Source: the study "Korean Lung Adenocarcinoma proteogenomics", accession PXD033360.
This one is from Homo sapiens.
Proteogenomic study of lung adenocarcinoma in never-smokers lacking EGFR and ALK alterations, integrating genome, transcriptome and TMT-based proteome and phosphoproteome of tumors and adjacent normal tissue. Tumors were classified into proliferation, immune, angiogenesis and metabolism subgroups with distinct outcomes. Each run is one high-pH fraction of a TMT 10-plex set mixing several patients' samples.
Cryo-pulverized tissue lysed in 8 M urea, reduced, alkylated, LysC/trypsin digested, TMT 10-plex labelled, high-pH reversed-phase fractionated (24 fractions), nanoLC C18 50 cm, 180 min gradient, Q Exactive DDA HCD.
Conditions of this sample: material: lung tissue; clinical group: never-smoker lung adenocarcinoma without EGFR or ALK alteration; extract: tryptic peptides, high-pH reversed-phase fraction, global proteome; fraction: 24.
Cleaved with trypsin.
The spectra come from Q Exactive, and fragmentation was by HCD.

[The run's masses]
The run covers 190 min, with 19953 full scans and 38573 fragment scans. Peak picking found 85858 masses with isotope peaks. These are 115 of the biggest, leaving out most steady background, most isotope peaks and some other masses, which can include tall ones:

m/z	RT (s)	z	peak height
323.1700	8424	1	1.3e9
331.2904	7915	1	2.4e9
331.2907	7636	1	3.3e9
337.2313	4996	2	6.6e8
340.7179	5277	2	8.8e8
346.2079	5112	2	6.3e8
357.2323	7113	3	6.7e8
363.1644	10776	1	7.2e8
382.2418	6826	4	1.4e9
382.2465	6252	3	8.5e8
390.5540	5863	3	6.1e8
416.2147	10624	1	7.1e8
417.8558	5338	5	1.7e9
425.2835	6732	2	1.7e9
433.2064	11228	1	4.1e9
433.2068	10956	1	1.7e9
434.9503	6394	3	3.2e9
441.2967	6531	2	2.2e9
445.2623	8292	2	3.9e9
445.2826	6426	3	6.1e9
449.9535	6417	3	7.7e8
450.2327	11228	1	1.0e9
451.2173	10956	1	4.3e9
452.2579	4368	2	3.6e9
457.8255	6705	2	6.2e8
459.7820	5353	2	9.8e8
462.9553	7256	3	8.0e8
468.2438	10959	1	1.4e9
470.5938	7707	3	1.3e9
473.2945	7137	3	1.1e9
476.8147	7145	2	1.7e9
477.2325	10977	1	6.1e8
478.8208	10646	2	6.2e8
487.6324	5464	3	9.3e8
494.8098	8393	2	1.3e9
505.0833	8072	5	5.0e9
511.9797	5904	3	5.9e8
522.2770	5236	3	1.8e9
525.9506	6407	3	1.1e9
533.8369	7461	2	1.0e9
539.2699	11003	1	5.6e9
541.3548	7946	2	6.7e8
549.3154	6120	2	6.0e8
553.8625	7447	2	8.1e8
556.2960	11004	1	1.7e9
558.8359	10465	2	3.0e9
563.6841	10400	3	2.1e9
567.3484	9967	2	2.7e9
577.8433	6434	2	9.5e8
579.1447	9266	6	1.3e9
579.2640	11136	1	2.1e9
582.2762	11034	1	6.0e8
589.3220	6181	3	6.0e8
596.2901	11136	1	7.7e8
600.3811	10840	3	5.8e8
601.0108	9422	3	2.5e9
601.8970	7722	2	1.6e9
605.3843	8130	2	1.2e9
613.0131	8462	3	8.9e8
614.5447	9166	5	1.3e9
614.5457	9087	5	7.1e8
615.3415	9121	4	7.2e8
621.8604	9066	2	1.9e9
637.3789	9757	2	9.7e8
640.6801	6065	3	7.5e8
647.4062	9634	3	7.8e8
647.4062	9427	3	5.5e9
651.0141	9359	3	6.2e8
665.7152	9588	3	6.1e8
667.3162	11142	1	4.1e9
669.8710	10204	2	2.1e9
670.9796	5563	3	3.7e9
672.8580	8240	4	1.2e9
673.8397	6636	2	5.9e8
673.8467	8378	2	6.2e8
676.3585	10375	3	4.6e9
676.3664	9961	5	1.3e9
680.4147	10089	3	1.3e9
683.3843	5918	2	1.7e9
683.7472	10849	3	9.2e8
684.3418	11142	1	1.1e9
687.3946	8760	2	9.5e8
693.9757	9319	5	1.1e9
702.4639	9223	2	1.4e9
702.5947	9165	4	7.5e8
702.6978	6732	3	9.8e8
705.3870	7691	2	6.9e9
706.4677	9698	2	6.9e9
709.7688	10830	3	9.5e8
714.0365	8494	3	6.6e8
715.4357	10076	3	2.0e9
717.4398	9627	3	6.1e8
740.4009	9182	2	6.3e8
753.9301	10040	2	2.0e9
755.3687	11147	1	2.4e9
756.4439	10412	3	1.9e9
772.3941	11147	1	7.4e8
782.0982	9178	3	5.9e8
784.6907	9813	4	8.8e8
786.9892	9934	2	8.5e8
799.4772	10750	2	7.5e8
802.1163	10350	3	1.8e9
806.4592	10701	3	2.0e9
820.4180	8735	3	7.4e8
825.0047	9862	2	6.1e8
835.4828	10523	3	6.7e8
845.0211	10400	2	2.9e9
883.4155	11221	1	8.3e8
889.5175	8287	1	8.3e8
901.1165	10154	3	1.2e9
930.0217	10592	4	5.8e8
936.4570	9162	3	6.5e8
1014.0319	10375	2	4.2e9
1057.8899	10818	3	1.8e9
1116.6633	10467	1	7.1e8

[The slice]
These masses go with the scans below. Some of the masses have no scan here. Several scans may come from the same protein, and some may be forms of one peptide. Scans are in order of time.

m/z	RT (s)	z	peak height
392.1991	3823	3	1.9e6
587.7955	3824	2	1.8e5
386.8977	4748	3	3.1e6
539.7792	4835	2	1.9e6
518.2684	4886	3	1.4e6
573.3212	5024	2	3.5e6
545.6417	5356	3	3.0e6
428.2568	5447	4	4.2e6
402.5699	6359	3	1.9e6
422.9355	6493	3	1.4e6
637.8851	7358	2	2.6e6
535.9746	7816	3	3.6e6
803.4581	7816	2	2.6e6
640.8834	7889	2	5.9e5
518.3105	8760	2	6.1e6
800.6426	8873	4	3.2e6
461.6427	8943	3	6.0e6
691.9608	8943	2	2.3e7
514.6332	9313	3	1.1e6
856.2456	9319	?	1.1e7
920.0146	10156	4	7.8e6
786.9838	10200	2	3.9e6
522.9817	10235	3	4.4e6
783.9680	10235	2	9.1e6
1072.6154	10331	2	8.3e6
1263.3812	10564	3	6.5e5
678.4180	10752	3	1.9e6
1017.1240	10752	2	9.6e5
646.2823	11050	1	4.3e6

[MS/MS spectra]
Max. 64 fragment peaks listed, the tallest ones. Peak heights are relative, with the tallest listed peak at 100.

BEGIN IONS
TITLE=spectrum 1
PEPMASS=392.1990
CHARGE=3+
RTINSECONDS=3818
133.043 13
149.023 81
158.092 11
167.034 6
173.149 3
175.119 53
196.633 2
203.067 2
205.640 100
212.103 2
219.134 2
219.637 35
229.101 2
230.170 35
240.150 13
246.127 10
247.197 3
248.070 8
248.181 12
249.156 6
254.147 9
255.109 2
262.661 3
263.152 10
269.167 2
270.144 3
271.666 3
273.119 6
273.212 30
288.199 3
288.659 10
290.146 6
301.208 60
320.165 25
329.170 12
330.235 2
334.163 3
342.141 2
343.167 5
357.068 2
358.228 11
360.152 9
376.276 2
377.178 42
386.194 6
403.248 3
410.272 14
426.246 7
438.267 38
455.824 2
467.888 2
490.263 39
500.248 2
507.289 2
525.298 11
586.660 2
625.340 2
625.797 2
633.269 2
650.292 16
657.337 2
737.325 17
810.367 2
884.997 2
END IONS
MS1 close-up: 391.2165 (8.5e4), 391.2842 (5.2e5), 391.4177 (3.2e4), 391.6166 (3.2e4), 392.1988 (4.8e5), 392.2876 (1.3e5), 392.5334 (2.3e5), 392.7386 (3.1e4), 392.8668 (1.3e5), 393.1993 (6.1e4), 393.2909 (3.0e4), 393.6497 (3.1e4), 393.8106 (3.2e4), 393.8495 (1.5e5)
Sequence: [+229.1629]-AHSC[+57.0215]LSDR (prob. 99%)
Fragment assignments: C(cam) immonium 133.04 | y1-NH3 158.09 | y1 175.12 | int. SD 203.07 | b2++ 219.64 | cleaved tag 230.17 | int. SC[+57.0215] 248.07 | b3-H2O++ 254.15 | b3++ 263.15 | y2-NH3 273.12 | a1 273.21 | y2 290.15 | b1 301.21 | b4-H2O++ 334.16 | b4++ 343.17 | y3-NH3 360.15 | y3 377.18 | prec-H2O+++ 386.19 | a2 410.27 | b2 438.27 | y4 490.26 | b3-H2O 507.29 | b3 525.30 | y5-NH3 633.27 | y5 650.29 | y6 737.33

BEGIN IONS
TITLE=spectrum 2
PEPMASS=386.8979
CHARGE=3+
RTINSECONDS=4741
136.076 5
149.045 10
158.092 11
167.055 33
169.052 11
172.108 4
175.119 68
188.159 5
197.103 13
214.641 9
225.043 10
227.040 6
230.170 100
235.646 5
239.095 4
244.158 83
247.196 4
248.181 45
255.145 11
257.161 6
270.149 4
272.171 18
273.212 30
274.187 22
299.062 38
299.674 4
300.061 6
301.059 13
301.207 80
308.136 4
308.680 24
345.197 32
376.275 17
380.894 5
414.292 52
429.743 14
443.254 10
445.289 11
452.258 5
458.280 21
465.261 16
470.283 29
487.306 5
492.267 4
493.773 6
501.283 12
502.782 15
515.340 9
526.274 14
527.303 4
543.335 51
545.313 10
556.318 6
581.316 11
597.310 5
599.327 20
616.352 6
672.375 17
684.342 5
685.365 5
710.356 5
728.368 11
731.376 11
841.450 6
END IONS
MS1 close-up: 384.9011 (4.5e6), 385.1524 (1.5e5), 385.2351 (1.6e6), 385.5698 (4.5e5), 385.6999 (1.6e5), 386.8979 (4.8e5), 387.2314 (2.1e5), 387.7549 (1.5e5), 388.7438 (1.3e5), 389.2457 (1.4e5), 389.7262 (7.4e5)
Sequence: [+229.1629]-ALEEGRVR (prob. 99%)
Fragment assignments: y1-NH3 158.09 | y1 175.12 | cleaved tag 230.17 | y4-NH3++ 235.65 | y4++ 244.16 | y2-NH3 257.16 | a1 273.21 | y2 274.19 | y5-H2O++ 299.67 | b1 301.21 | y5++ 308.68 | prec-H2O+++ 380.89 | b2 414.29 | y7++ 429.74 | b6++ 443.25 | y4-NH3 470.28 | y4 487.31 | a3 515.34 | b3 543.34 | y5-NH3 599.33 | y5 616.35 | b4 672.38 | y6-NH3 728.37 | y7-NH3 841.45

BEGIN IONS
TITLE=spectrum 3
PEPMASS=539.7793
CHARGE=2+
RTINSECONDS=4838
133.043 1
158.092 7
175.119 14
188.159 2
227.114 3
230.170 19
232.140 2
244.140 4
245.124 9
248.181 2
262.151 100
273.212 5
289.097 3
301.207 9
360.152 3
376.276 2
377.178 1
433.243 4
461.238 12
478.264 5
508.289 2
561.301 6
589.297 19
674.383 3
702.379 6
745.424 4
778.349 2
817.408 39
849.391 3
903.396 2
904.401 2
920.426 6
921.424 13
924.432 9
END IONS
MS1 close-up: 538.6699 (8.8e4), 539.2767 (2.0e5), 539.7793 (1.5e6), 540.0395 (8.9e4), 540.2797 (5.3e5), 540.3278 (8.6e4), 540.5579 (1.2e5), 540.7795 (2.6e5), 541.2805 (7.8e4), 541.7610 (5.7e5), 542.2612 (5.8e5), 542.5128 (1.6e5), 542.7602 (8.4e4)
Sequence: [+229.1629]-AC[+57.0215]QLDSR (prob. 99%)
Fragment assignments: C(cam) immonium 133.04 | y1-NH3 158.09 | y1 175.12 | cleaved tag 230.17 | y2-H2O 244.14 | y2-NH3 245.12 | y2 262.15 | a1 273.21 | int. C[+57.0215]Q 289.10 | b1 301.21 | y3-NH3 360.15 | y3 377.18 | a2 433.24 | b2 461.24 | a3 561.30 | b3 589.30 | a4 674.38 | b4 702.38 | y6 778.35 | b5 817.41

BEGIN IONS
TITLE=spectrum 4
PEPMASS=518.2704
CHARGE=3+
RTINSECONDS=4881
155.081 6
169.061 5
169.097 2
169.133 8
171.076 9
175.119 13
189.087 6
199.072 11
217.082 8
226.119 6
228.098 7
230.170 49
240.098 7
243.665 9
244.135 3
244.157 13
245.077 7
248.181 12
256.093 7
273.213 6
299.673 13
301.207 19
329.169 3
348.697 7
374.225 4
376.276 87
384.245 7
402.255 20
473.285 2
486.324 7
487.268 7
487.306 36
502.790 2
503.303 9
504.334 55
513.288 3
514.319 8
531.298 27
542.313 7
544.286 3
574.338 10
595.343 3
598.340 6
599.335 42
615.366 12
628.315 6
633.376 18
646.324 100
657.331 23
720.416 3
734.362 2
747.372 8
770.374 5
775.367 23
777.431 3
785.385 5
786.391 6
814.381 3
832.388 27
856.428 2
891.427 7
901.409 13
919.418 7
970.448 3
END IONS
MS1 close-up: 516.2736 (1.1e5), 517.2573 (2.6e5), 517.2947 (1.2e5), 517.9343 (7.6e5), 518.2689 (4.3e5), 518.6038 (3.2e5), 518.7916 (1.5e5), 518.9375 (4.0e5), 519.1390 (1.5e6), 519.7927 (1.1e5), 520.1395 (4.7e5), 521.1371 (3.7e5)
Sequence: [+229.1629]-ATEDEGSEQK[+229.1629] with an M+1 precursor (prob. 99%)
Fragment assignments: int. SE-CO 189.09 | int. SE-H2O 199.07 | int. SE 217.08 | cleaved tag 230.17 | y2-NH3++ 244.16 | int. ED 245.08 | a1 273.21 | b1 301.21 | y1 376.28 | b2-H2O 384.25 | b2 402.26 | y2-H2O 486.32 | y2-NH3 487.31 | a3 503.30 | y2 504.33 | b3-H2O 513.29 | b3 531.30 | y3-H2O 615.37 | b4-H2O 628.32 | y3 633.38 | b4 646.32 | y4 720.42 | a5 747.37 | b5 775.37 | y5 777.43 | b6-H2O 814.38 | b6 832.39 | a7 891.43 | b7-H2O 901.41 | b7 919.42

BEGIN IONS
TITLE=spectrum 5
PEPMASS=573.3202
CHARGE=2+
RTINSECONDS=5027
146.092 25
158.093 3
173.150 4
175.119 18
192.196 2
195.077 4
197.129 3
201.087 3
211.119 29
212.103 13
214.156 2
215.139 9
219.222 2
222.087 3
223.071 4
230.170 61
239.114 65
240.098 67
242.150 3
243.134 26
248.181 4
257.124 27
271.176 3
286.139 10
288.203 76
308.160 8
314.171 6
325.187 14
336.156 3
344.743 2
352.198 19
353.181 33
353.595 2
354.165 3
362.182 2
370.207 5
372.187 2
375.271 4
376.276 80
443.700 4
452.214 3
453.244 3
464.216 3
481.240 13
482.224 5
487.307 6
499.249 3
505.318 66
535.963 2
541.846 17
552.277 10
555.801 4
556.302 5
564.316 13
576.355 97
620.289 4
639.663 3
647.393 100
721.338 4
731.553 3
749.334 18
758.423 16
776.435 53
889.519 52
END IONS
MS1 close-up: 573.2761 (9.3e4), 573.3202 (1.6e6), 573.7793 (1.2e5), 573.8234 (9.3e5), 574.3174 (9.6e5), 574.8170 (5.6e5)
Sequence: QQLEAAEK[+229.1629] (prob. 99%)
Fragment assignments: int. EA 201.09 | int. QL-CO 214.16 | int. LE-CO 215.14 | cleaved tag 230.17 | b2-H2O 239.11 | b2-NH3 240.10 | int. QL 242.15 | int. LE 243.13 | b2 257.12 | int. LEA 314.17 | b3-H2O 352.20 | b3-NH3 353.18 | b3 370.21 | y1 376.28 | b4-H2O 481.24 | b4-NH3 482.22 | y2-H2O 487.31 | b4 499.25 | y2 505.32 | b5-H2O 552.28 | prec-H2O++ 564.32 | y3 576.36 | y4 647.39 | y5-H2O 758.42 | y5 776.44 | y6 889.52

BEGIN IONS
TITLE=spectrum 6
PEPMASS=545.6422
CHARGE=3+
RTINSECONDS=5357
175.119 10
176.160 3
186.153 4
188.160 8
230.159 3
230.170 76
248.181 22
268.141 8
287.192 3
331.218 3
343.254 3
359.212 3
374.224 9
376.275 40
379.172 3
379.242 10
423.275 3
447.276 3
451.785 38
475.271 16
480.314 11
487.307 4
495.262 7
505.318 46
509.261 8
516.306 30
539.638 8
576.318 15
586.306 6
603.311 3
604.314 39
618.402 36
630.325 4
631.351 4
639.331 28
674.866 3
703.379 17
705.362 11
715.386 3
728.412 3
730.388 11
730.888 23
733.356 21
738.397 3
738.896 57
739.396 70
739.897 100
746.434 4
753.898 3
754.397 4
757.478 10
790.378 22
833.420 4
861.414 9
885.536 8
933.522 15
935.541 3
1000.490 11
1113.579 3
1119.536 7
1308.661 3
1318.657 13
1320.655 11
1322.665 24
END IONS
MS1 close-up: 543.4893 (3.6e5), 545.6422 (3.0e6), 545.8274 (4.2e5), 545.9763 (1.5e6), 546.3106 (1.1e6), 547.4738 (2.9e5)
Sequence: [+229.1629]-GSTEEGARLEK[+229.1629] (prob. 99%)
Fragment assignments: cleaved tag 230.17 | b1 287.19 | b2 374.22 | y1 376.28 | y4-NH3++ 379.24 | y5++ 423.28 | a3 447.28 | y6++ 451.79 | b3 475.27 | y2-H2O 487.31 | y2 505.32 | b8++ 509.26 | y7++ 516.31 | prec-H2O+++ 539.64 | a4 576.32 | b4-H2O 586.31 | b4 604.31 | y3 618.40 | b10++ 630.33 | y9++ 631.35 | y10++ 674.87 | a5 705.36 | b5 733.36 | y4-NH3 757.48 | b6 790.38 | a7 833.42 | b7 861.41 | y6-NH3 885.54 | b8-NH3 1000.49 | b9-NH3 1113.58

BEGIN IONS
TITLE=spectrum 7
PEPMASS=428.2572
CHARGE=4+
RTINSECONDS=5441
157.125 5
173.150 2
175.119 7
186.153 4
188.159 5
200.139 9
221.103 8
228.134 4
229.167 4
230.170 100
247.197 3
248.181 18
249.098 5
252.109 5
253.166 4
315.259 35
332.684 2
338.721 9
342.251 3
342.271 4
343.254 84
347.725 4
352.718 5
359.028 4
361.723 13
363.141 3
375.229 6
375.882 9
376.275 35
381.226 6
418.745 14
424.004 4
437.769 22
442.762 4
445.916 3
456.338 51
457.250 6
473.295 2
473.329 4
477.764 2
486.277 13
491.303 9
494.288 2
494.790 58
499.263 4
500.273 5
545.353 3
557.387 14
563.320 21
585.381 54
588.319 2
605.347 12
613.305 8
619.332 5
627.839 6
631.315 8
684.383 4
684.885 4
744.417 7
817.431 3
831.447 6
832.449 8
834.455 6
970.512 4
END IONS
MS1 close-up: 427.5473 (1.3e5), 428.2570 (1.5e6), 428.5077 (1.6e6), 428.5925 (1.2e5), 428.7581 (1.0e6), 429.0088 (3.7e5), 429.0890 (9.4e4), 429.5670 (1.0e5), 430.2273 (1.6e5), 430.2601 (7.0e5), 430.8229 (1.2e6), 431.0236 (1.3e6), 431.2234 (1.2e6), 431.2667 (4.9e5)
Sequence: [+229.1629]-IIEHNIRNDK[+229.1629] (prob. 99%)
Fragment assignments: int. NI-CO 200.14 | int. NI 228.13 | cleaved tag 230.17 | int. HN 252.11 | a1 315.26 | b1 343.25 | b4-H2O++ 352.72 | b4++ 361.72 | y7+++ 375.88 | y1 376.28 | y4++ 381.23 | b5++ 418.75 | prec-NH3++++ 424.00 | y5++ 437.77 | b2 456.34 | y2-H2O 473.30 | y6-NH3++ 486.28 | y2 491.30 | y6++ 494.79 | int. IRND 499.26 | a3 557.39 | y7++ 563.32 | b3 585.38 | y3-NH3 588.32 | y3 605.35 | y8-NH3++ 619.33 | y8++ 627.84 | y9++ 684.38 | y9++ isotope 684.89 | y4-NH3 744.42

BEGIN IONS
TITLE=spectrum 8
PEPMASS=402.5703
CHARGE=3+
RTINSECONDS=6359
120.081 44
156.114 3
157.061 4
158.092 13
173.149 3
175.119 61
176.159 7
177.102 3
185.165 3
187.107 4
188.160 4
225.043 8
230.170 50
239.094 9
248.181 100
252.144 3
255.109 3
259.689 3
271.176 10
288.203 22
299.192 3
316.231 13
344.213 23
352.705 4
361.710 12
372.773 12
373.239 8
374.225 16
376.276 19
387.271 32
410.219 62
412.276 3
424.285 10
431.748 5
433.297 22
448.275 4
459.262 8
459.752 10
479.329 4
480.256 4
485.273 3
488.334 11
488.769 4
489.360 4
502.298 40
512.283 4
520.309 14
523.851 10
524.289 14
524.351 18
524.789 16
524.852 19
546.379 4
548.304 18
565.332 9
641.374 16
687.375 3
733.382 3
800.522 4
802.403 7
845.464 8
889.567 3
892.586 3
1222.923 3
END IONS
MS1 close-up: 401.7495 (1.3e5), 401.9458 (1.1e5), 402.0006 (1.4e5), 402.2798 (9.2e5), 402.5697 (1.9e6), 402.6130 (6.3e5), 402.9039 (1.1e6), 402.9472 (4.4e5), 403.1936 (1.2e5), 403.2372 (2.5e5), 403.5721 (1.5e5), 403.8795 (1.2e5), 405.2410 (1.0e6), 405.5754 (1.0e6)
Sequence: not identified

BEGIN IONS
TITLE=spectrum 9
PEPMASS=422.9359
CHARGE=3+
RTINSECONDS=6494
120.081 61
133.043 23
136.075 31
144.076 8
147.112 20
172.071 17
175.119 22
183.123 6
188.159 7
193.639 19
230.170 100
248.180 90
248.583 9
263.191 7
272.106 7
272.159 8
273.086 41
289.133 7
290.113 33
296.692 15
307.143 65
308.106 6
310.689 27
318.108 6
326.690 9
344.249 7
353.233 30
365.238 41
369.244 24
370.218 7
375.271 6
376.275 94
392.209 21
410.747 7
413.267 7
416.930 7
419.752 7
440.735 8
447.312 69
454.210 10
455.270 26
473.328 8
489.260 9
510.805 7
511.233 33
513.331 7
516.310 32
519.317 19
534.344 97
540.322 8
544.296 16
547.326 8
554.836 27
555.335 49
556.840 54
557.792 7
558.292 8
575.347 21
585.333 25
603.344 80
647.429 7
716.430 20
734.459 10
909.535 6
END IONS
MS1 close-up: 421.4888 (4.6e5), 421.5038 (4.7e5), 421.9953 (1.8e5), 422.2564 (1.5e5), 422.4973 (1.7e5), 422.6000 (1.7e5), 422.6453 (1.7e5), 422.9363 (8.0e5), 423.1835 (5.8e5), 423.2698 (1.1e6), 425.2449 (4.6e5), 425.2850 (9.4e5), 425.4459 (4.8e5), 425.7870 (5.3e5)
Sequence: [+229.1629]-RFSLSAK[+229.1629] (prob. 99%)
Fragment assignments: F immonium 120.08 | b1++ 193.64 | cleaved tag 230.17 | int. LSA 272.16 | b3++ 310.69 | y1 376.28 | b5++ 410.75 | prec-H2O+++ 416.93 | y2 447.31 | b2-NH3 516.31 | y3 534.34 | b3-NH3 603.34 | y4 647.43 | b4-NH3 716.43 | y5 734.46

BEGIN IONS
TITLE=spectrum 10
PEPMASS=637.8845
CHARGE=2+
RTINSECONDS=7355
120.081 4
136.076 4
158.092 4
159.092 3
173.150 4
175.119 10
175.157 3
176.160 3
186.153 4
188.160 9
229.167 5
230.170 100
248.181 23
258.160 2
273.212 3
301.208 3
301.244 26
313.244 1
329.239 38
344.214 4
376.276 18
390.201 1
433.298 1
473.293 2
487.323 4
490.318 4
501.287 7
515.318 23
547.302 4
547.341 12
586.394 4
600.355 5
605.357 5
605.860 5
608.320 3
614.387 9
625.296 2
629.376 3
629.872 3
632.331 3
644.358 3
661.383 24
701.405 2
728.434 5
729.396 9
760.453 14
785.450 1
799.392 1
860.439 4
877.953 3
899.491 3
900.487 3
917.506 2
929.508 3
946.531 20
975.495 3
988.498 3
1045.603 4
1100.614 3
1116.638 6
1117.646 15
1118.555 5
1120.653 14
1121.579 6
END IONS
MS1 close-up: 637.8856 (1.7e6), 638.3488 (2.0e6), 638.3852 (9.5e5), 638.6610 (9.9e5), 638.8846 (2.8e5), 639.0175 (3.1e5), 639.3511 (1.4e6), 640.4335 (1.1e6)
Sequence: [+229.1629]-VWVNGNK[+229.1629] (prob. 99%)
Fragment assignments: W immonium 159.09 | cleaved tag 230.17 | a1 301.24 | b1 329.24 | y1 376.28 | y2-NH3 473.29 | a2 487.32 | y2 490.32 | b2 515.32 | y3 547.34 | a3 586.39 | b3 614.39 | prec-NH3++ 629.38 | prec-NH3++ isotope 629.87 | y4-NH3 644.36 | y4 661.38 | b4 728.43 | y5 760.45 | b5 785.45 | b6 899.49 | b6 isotope 900.49 | y6-NH3 929.51 | y6 946.53

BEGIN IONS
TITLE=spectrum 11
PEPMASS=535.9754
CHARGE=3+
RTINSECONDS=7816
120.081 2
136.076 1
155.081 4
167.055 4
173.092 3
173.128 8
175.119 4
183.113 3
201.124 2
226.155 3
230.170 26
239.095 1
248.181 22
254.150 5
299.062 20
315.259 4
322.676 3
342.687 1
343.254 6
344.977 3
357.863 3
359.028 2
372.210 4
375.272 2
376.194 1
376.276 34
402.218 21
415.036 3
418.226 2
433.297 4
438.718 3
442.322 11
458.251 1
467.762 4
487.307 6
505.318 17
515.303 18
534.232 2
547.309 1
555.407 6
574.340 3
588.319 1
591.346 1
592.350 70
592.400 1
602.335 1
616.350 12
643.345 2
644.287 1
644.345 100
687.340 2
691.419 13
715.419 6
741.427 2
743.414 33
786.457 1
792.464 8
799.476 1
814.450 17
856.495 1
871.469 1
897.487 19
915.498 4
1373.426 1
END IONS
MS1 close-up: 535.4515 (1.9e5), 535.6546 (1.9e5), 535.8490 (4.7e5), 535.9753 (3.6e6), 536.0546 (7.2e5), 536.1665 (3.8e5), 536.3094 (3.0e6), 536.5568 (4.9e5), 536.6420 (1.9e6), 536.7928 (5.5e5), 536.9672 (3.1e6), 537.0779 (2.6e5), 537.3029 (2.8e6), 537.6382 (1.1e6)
Sequence: [+229.1629]-GDLEVATVSEK[+229.1629] (prob. 99%)
Fragment assignments: int. AT-H2O 155.08 | int. AT 173.09 | int. TV-CO 173.13 | int. TV-H2O 183.11 | int. TV 201.12 | cleaved tag 230.17 | y1 376.28 | b2 402.22 | a3 487.31 | y2 505.32 | b3 515.30 | y3-H2O 574.34 | y3 592.35 | a4 616.35 | b4 644.35 | y4 691.42 | a5 715.42 | b5 743.41 | a6 786.46 | y5 792.46 | b6 814.45 | b7-H2O 897.49 | b7 915.50

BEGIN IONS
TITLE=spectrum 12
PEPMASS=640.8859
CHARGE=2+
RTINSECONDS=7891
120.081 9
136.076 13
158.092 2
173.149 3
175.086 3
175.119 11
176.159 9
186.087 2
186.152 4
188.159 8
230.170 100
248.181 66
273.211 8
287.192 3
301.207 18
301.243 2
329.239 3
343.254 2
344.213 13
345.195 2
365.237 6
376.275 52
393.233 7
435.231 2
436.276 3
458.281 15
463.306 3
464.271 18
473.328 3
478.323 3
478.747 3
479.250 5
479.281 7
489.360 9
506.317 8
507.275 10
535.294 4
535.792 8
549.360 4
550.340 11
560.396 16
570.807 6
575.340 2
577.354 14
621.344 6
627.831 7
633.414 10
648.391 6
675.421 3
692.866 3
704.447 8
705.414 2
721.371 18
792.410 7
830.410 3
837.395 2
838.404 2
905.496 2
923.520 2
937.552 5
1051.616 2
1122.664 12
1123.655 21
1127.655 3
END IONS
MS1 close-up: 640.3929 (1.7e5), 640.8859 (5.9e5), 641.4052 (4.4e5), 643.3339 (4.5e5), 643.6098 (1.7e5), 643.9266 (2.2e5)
Sequence: [+229.1629]-NYVDALK[+229.1629] (prob. 99%)
Fragment assignments: Y immonium 136.08 | cleaved tag 230.17 | b1 344.21 | y1 376.28 | a2 479.28 | y2 489.36 | b2 507.28 | y3 560.40 | y4 675.42 | b4 721.37 | b5 792.41 | b6 905.50 | y6 937.55
Likely co-fragmented peptide: [+229.1629]-AYLAGSIK[+229.1629], 2+, precursor 640.90. Ions: b2 464.27 | b3 577.35 | y4 633.41 | b4 648.39 | y5 704.45 | b5 705.41

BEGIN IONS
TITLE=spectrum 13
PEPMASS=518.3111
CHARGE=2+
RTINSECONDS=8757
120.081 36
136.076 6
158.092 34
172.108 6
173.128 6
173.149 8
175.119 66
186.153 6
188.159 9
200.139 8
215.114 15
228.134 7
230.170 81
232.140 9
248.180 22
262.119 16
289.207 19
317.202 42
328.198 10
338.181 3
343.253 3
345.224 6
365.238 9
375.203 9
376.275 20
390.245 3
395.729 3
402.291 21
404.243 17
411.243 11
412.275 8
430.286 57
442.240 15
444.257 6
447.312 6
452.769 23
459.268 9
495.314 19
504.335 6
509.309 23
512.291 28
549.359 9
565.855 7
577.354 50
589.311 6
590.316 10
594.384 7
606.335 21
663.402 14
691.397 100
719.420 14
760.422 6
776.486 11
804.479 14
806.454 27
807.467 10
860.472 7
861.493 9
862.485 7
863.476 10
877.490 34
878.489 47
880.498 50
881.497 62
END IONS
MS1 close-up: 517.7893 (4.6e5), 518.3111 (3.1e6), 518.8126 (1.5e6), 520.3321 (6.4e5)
Sequence: [+229.1629]-SIFNLGR (prob. 99%)
Fragment assignments: F immonium 120.08 | y1-NH3 158.09 | y1 175.12 | int. NL-CO 200.14 | y2-NH3 215.11 | int. NL 228.13 | cleaved tag 230.17 | y2 232.14 | int. FN 262.12 | a1 289.21 | b1 317.20 | y3-NH3 328.20 | y3 345.22 | int. IFN 375.20 | a2 402.29 | b2-H2O 412.28 | b2 430.29 | y4-NH3 442.24 | y4 459.27 | prec-H2O++ 509.31 | a3 549.36 | b3 577.35 | y5-NH3 589.31 | y5 606.34 | a4 663.40 | b4 691.40 | y6 719.42 | a5 776.49 | b5 804.48

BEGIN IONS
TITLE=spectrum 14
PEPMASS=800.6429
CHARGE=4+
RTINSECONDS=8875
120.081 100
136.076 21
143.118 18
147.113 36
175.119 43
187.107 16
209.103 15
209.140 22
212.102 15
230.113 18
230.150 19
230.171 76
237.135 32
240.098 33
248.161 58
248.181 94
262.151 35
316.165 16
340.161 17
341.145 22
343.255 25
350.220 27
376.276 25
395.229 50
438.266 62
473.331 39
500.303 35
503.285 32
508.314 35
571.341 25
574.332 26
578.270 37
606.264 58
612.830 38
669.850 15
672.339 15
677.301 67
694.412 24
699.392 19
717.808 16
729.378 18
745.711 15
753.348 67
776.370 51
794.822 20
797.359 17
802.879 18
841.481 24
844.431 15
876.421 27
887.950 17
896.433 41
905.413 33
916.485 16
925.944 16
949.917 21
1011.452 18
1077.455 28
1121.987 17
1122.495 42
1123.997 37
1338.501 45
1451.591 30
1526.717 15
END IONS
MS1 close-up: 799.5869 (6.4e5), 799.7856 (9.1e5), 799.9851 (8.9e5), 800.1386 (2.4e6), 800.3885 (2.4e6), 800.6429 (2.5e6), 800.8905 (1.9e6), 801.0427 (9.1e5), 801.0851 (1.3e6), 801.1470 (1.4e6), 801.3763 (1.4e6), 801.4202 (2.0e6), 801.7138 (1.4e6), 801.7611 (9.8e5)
Sequence: [+229.1629]-EYFK[+229.1629]LC[+57.0215]PENFRDEDVFVC[+57.0215]ESR with an M+2 precursor (prob. 90%)
Fragment assignments: F immonium 120.08 | Y immonium 136.08 | y1 175.12 | cleaved tag 230.17 | y2 262.15 | y6 797.36 | y7 896.43 | y15++ 949.92 | y8 1011.45 | y17-H2O++ 1077.46 | y9-H2O 1122.50

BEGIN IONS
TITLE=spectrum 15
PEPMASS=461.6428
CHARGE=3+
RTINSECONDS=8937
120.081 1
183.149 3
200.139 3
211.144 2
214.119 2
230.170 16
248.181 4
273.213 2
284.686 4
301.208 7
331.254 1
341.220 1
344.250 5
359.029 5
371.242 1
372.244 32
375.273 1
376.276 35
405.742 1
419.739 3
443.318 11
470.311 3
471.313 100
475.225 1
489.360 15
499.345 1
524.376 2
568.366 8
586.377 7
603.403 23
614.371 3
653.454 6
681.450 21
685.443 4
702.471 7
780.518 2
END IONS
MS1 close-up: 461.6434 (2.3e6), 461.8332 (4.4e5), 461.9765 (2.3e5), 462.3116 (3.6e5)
Sequence: [+229.1629]-AAVPIVNLK[+229.1629] (prob. 99%)
Fragment assignments: int. PI-CO 183.15 | int. PI 211.14 | int. VN 214.12 | cleaved tag 230.17 | a1 273.21 | b1 301.21 | a2 344.25 | b2 372.24 | y1 376.28 | a3 443.32 | b3 471.31 | y2 489.36 | b4 568.37 | y3-NH3 586.38 | y3 603.40 | a5 653.45 | b5 681.45 | y4-NH3 685.44 | y4 702.47 | b6 780.52

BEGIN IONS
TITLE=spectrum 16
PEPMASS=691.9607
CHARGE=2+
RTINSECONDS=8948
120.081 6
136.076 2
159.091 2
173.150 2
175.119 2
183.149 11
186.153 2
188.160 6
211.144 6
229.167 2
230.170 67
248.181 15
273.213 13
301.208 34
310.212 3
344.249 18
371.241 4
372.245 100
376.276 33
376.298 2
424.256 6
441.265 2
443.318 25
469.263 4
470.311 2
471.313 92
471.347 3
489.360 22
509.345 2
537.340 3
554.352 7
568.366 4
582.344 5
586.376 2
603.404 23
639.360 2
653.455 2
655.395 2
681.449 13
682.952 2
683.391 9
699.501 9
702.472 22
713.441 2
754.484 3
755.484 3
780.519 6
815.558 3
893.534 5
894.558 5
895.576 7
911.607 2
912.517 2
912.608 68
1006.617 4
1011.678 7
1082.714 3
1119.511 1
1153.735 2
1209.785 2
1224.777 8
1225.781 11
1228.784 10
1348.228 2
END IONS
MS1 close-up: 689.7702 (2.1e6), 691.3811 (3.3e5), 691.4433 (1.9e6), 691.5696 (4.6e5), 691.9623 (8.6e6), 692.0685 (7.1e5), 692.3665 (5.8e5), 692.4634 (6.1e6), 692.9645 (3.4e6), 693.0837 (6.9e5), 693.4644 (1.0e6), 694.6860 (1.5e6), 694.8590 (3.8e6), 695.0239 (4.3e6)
The same neutral mass as scan 15, in a different charge state and at about the same time. Shared peaks include scan 15's b3, b4, b5, b6, y1, y2, y3 and y4.
Sequence: [+229.1629]-AAVPIVNLK[+229.1629] (prob. 99%)
Fragment assignments: int. PI-CO 183.15 | int. PI 211.14 | cleaved tag 230.17 | a1 273.21 | b1 301.21 | int. VPI 310.21 | a2 344.25 | b2 372.25 | y1 376.28 | int. PIVN 424.26 | a3 443.32 | b3 471.31 | y2-H2O 471.35 | y2 489.36 | int. PIVNL 537.34 | b4 568.37 | y3-NH3 586.38 | y3 603.40 | a5 653.46 | b5 681.45 | prec-H2O++ 682.95 | y4 702.47 | b6 780.52 | y5 815.56 | b7 894.56 | y6-NH3 895.58 | y6 912.61 | y7 1011.68 | y8 1082.71

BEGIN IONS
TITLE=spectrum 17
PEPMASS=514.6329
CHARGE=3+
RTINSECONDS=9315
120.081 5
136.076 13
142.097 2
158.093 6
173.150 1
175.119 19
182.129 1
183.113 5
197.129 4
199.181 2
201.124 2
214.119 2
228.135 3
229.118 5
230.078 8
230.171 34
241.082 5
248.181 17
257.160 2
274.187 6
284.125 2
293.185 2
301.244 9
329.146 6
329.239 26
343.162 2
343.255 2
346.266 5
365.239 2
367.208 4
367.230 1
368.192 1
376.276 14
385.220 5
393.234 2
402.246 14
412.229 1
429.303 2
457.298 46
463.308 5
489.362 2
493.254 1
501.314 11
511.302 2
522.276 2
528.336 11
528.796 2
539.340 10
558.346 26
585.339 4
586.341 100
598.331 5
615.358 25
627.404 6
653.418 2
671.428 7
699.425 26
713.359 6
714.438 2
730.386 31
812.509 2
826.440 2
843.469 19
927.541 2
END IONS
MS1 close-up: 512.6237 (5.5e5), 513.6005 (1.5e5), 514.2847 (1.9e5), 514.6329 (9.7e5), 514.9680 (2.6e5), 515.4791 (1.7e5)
Sequence: [+229.1629]-VQEILDNVQVR (prob. 99%)
Fragment assignments: y1-NH3 158.09 | y1 175.12 | int. LD-CO 201.12 | int. NV 214.12 | int. VQ 228.14 | int. LD 229.12 | int. DN 230.08 | cleaved tag 230.17 | y2-NH3 257.16 | y2 274.19 | a1 301.24 | int. DNV 329.15 | b1 329.24 | int. LDN 343.16 | y3-NH3 385.22 | y3 402.25 | a2 429.30 | b2 457.30 | y4 501.31 | a3 558.35 | b3 586.34 | y5-NH3 598.33 | y5 615.36 | a4 671.43 | b4 699.43 | y6-NH3 713.36 | y6 730.39 | b5 812.51 | y7-NH3 826.44 | y7 843.47 | b6 927.54

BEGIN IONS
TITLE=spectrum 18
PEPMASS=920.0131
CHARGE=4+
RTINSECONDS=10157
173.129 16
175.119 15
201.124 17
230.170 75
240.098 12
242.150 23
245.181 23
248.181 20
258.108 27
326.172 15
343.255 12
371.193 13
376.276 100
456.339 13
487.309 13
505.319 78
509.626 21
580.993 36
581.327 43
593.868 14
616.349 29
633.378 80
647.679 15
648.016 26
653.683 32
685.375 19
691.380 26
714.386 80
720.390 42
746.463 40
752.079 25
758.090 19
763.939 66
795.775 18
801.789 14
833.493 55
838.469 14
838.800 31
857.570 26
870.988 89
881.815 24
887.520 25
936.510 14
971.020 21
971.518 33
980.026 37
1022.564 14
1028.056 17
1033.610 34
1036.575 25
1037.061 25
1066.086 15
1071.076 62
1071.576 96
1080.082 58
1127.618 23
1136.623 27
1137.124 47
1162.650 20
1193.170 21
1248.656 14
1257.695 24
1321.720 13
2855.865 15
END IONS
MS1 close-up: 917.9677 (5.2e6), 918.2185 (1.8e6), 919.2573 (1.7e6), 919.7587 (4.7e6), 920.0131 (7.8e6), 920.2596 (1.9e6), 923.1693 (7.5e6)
Sequence: [+229.1629]-RLESNK[+229.1629]PAGDVDMSLSLLQEISSLQEK[+229.1629] with an M+2 precursor (prob. 98%)
Fragment assignments: int. SL-CO 173.13 | int. SL 201.12 | cleaved tag 230.17 | int. QE-H2O 240.10 | int. LQ 242.15 | int. QE 258.11 | int. LQE 371.19 | y1 376.28 | y2-H2O 487.31 | y2 505.32 | b10+++ 509.63 | b12+++ 580.99 | b12+++ isotope 581.33 | b6++ 593.87 | y3-NH3 616.35 | y3 633.38 | b14+++ 653.68 | b15+++ 691.38 | b16+++ 720.39 | y4 746.46 | b17+++ 758.09 | b10++ 763.94 | b18+++ 795.78 | y5 833.49 | b19+++ 838.47 | b19+++ isotope 838.80 | b12++ 870.99 | b13++ 936.51 | b14-H2O++ 971.02 | b14-NH3++ 971.52 | b14++ 980.03 | b15-NH3++ 1028.06 | y7 1033.61 | y17-H2O++ 1066.09 | b16-H2O++ 1071.08 | b16-NH3++ 1071.58 | b16++ 1080.08 | b17-H2O++ 1127.62 | b17++ 1136.62 | b17++ isotope 1137.12 | y8 1162.65 | b18++ 1193.17 | b20++ 1321.72

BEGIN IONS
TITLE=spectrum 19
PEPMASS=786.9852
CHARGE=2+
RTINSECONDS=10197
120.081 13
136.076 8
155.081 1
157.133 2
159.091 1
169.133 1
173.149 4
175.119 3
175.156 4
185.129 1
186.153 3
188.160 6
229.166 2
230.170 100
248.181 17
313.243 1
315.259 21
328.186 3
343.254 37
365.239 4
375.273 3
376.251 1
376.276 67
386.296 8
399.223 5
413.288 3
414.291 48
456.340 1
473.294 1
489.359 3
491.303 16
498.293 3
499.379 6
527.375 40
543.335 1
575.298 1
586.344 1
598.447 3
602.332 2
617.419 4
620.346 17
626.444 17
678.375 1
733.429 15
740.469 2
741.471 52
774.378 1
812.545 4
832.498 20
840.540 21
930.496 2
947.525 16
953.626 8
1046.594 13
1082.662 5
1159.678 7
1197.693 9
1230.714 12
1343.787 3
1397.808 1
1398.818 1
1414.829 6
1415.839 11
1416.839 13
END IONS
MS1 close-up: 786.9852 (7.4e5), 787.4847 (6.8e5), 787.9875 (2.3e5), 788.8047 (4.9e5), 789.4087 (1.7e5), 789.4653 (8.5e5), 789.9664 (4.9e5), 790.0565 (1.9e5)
Sequence: [+229.1629]-LALVDVIEDK[+229.1629] (prob. 75%) or [+229.1629]-LALVDVLEDK[+229.1629] (prob. 25%)
I/L variants: identical fragment masses.
Fragment assignments, assuming the first: int. AL-CO 157.13 | int. AL 185.13 | cleaved tag 230.17 | a1 315.26 | int. LVD 328.19 | b1 343.25 | y1 376.28 | a2 386.30 | int. ALVD 399.22 | b2 414.29 | y2-H2O 473.29 | y2 491.30 | a3 499.38 | b3 527.38 | a4 598.45 | y3-H2O 602.33 | y3 620.35 | b4 626.44 | y4 733.43 | b5 741.47 | a6 812.55 | y5 832.50 | b6 840.54 | y6-NH3 930.50 | y6 947.53 | b7 953.63 | y7 1046.59 | b8 1082.66 | y8 1159.68 | b9 1197.69 | y9 1230.71

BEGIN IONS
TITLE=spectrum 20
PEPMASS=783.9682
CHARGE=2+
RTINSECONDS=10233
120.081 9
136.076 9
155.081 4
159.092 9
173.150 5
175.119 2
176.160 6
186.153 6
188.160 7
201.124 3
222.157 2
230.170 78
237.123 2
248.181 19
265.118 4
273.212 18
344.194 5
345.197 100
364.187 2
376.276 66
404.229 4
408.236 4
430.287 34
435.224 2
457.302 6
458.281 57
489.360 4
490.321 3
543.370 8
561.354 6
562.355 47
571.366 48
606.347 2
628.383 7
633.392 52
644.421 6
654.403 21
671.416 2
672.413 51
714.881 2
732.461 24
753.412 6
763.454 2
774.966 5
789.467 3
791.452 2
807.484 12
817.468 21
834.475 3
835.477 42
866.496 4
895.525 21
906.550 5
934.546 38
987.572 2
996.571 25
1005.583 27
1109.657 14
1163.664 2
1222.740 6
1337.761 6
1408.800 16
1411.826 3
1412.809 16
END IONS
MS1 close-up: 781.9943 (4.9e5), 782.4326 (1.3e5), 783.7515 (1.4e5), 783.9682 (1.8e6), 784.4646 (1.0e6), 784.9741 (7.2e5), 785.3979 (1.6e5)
Sequence: [+229.1629]-DILTYVAWK[+229.1629] (prob. 99%)
Fragment assignments: Y immonium 136.08 | W immonium 159.09 | cleaved tag 230.17 | int. TY-CO 237.12 | int. TY 265.12 | b1 345.20 | int. TYV 364.19 | y1 376.28 | a2 430.29 | int. TYVA 435.22 | b2 458.28 | a3 543.37 | y2 562.36 | b3 571.37 | y3 633.39 | a4 644.42 | b4-H2O 654.40 | b4 672.41 | y4 732.46 | prec-H2O++ 774.97 | a5 807.48 | b5-H2O 817.47 | b5 835.48 | y5 895.53 | a6 906.55 | b6 934.55 | b7-H2O 987.57 | y6 996.57 | b7 1005.58 | y7 1109.66 | y8 1222.74

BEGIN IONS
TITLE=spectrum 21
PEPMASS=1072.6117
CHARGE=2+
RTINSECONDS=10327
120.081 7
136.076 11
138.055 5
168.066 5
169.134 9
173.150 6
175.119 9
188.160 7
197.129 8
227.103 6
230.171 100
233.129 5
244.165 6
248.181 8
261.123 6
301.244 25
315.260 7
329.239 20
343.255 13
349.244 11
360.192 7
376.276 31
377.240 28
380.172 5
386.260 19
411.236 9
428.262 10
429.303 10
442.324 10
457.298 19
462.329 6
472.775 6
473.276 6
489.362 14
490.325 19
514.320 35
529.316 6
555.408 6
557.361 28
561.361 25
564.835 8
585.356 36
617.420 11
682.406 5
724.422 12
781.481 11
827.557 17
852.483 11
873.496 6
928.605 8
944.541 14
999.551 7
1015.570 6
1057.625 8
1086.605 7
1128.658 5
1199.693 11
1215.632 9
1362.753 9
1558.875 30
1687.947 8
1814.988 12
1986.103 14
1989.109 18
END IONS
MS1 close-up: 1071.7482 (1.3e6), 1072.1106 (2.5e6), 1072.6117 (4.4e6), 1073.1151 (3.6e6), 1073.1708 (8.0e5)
Sequence: [+229.1629]-FIAYQFTDTPLQIK[+229.1629] with an M+1 precursor (prob. 99%)
Fragment assignments: F immonium 120.08 | Y immonium 136.08 | cleaved tag 230.17 | a1 349.24 | y1 376.28 | b1 377.24 | a2 462.33 | y2 489.36 | b2 490.33 | b3 561.36 | y3 617.42 | b4 724.42 | y5 827.56 | b5 852.48 | y6 928.61 | b6 999.55 | b8 1215.63

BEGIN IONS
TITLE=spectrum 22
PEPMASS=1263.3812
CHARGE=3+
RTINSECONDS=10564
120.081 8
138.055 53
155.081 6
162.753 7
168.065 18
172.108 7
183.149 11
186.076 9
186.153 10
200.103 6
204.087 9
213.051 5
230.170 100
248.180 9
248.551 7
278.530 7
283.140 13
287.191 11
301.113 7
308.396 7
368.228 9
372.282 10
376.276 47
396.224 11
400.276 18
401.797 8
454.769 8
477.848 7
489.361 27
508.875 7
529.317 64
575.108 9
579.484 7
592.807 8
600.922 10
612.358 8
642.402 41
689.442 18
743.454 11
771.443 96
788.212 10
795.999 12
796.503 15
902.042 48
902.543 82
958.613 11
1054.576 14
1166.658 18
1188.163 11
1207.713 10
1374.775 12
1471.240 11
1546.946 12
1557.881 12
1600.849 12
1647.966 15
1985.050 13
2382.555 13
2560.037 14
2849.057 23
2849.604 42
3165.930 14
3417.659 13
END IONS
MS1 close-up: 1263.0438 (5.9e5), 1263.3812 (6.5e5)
Sequence: [+229.1629]-GLELEPGAGLFVAQAGGADPDK[+229.1629]FQGVIAELK[+229.1629] with an M+3 precursor (prob. 90%)
Fragment assignments: F immonium 120.08 | cleaved tag 230.17 | int. PGAG 283.14 | b1 287.19 | int. GGAD 301.11 | a2 372.28 | y1 376.28 | int. PGAGL 396.22 | b2 400.28 | y2 489.36 | b3 529.32 | b4 642.40 | y4 689.44 | a5 743.45 | b5 771.44 | y10++ 796.00 | y10++ isotope 796.50 | y12++ 902.04 | y12++ isotope 902.54 | y7 958.61 | b10 1166.66

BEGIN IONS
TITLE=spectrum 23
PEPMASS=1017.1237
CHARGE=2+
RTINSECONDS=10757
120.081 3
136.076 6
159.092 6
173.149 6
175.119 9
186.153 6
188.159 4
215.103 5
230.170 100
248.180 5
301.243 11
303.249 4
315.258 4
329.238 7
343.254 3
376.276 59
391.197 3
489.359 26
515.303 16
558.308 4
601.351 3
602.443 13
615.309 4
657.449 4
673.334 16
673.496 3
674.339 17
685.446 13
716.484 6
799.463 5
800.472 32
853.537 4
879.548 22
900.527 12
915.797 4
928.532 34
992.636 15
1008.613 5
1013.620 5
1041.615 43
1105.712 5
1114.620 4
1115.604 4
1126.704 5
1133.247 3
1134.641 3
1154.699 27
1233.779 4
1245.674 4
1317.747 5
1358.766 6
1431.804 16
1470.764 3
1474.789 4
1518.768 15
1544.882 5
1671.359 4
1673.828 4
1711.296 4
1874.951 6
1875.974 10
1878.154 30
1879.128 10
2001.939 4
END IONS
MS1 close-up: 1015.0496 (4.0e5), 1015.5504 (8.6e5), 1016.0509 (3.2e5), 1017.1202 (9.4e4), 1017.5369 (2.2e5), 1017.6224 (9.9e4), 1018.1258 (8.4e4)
Sequence: [+42.0106]-ATLK[+229.1629]DQLIYNLLK[+229.1629] (prob. 99%)
Fragment assignments: Y immonium 136.08 | b2 215.10 | cleaved tag 230.17 | y1 376.28 | int. IYN 391.20 | y2 489.36 | int. K[+229.1629]DQ 601.35 | y3 602.44 | a4 657.45 | b4 685.45 | y4 716.48 | b5 800.47 | y10++ 853.54 | y5 879.55 | b6 928.53 | y6 992.64 | prec-NH3++ 1008.61 | a7 1013.62 | b7 1041.62 | y7 1105.71 | a8 1126.70 | b8 1154.70 | y8 1233.78 | b9 1317.75 | b10 1431.80 | b11 1544.88

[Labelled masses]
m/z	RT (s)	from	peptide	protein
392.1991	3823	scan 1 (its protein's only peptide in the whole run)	[+229.1629]-AHSC[+57.0215]LSDR	IL4I1 (rests on one peptide)
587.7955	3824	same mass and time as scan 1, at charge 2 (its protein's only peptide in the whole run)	[+229.1629]-AHSC[+57.0215]LSDR	IL4I1 (rests on one peptide)
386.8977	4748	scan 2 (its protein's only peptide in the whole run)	[+229.1629]-ALEEGRVR	BCAT2 (rests on one peptide)
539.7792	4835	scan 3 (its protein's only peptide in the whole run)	[+229.1629]-AC[+57.0215]QLDSR	FBXO3 (rests on one peptide)
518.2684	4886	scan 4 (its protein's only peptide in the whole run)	[+229.1629]-ATEDEGSEQK[+229.1629] with an M+1 precursor	SERPINC1 (rests on one peptide)
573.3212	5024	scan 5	QQLEAAEK[+229.1629]	CLIP1
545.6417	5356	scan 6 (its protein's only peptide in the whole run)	[+229.1629]-GSTEEGARLEK[+229.1629]	ANTXR2 (rests on one peptide)
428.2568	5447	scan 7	[+229.1629]-IIEHNIRNDK[+229.1629]	PBRM1
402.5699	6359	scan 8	unknown	-
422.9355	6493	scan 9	[+229.1629]-RFSLSAK[+229.1629]	PBRM1
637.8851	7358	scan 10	[+229.1629]-VWVNGNK[+229.1629]	CLIP1
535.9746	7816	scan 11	[+229.1629]-GDLEVATVSEK[+229.1629]	a variant or close relative of CLIP1
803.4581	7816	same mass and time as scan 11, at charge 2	[+229.1629]-GDLEVATVSEK[+229.1629]	a variant or close relative of CLIP1
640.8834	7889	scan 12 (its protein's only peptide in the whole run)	[+229.1629]-NYVDALK[+229.1629]	ARHGEF10 (rests on one peptide)
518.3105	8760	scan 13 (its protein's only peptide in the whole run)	[+229.1629]-SIFNLGR	ARHGAP30 (or a close relative) (rests on one peptide)
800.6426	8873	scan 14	[+229.1629]-EYFK[+229.1629]LC[+57.0215]PENFRDEDVFVC[+57.0215]ESR with an M+2 precursor	PBRM1
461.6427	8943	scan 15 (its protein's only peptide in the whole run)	[+229.1629]-AAVPIVNLK[+229.1629]	COL18A1 (rests on one peptide)
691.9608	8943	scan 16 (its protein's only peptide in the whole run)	[+229.1629]-AAVPIVNLK[+229.1629]	COL18A1 (rests on one peptide)
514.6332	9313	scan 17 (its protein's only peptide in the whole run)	[+229.1629]-VQEILDNVQVR	CCP110 (rests on one peptide)
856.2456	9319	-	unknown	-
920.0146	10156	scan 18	[+229.1629]-RLESNK[+229.1629]PAGDVDMSLSLLQEISSLQEK[+229.1629] with an M+2 precursor	CLIP1
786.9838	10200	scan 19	[+229.1629]-LALVDVIEDK[+229.1629] (I or L uncertain)	LDHA (or a close relative)
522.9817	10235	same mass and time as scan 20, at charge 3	[+229.1629]-DILTYVAWK[+229.1629]	LDHA (or a close relative)
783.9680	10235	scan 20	[+229.1629]-DILTYVAWK[+229.1629]	LDHA (or a close relative)
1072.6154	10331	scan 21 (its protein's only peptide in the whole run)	[+229.1629]-FIAYQFTDTPLQIK[+229.1629] with an M+1 precursor	SUPT5H (rests on one peptide)
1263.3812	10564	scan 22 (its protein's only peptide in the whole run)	[+229.1629]-GLELEPGAGLFVAQAGGADPDK[+229.1629]FQGVIAELK[+229.1629] with an M+3 precursor	COL18A1 (rests on one peptide)
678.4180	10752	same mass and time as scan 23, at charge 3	[+42.0106]-ATLK[+229.1629]DQLIYNLLK[+229.1629]	LDHA
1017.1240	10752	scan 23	[+42.0106]-ATLK[+229.1629]DQLIYNLLK[+229.1629]	LDHA
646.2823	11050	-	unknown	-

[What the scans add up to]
- Scans 5, 10, 11 and 18: 4 peptides of CAP-Gly domain-containing linker protein 1 (CLIP1, P30622) or of its close relatives.
- Scans 7, 9 and 14: 3 peptides of Protein polybromo-1 (PBRM1, Q86U86). These scans cover residues 570-579, 1042-1062 and 1276-1282 of its 1689 residues.
- Scans 15, 16 and 22: 2 peptides of Collagen alpha-1(XVIII) chain (COL18A1, P39060). These scans cover residues 609-639 and 1638-1646 of its 1754 residues.
- Scans 19, 20 and 23: 3 peptides of L-lactate dehydrogenase A chain (LDHA, P00338). These scans cover residues 2-14, 48-57 and 141-149 of its 332 residues. 2 of the peptides could also come from a close relative.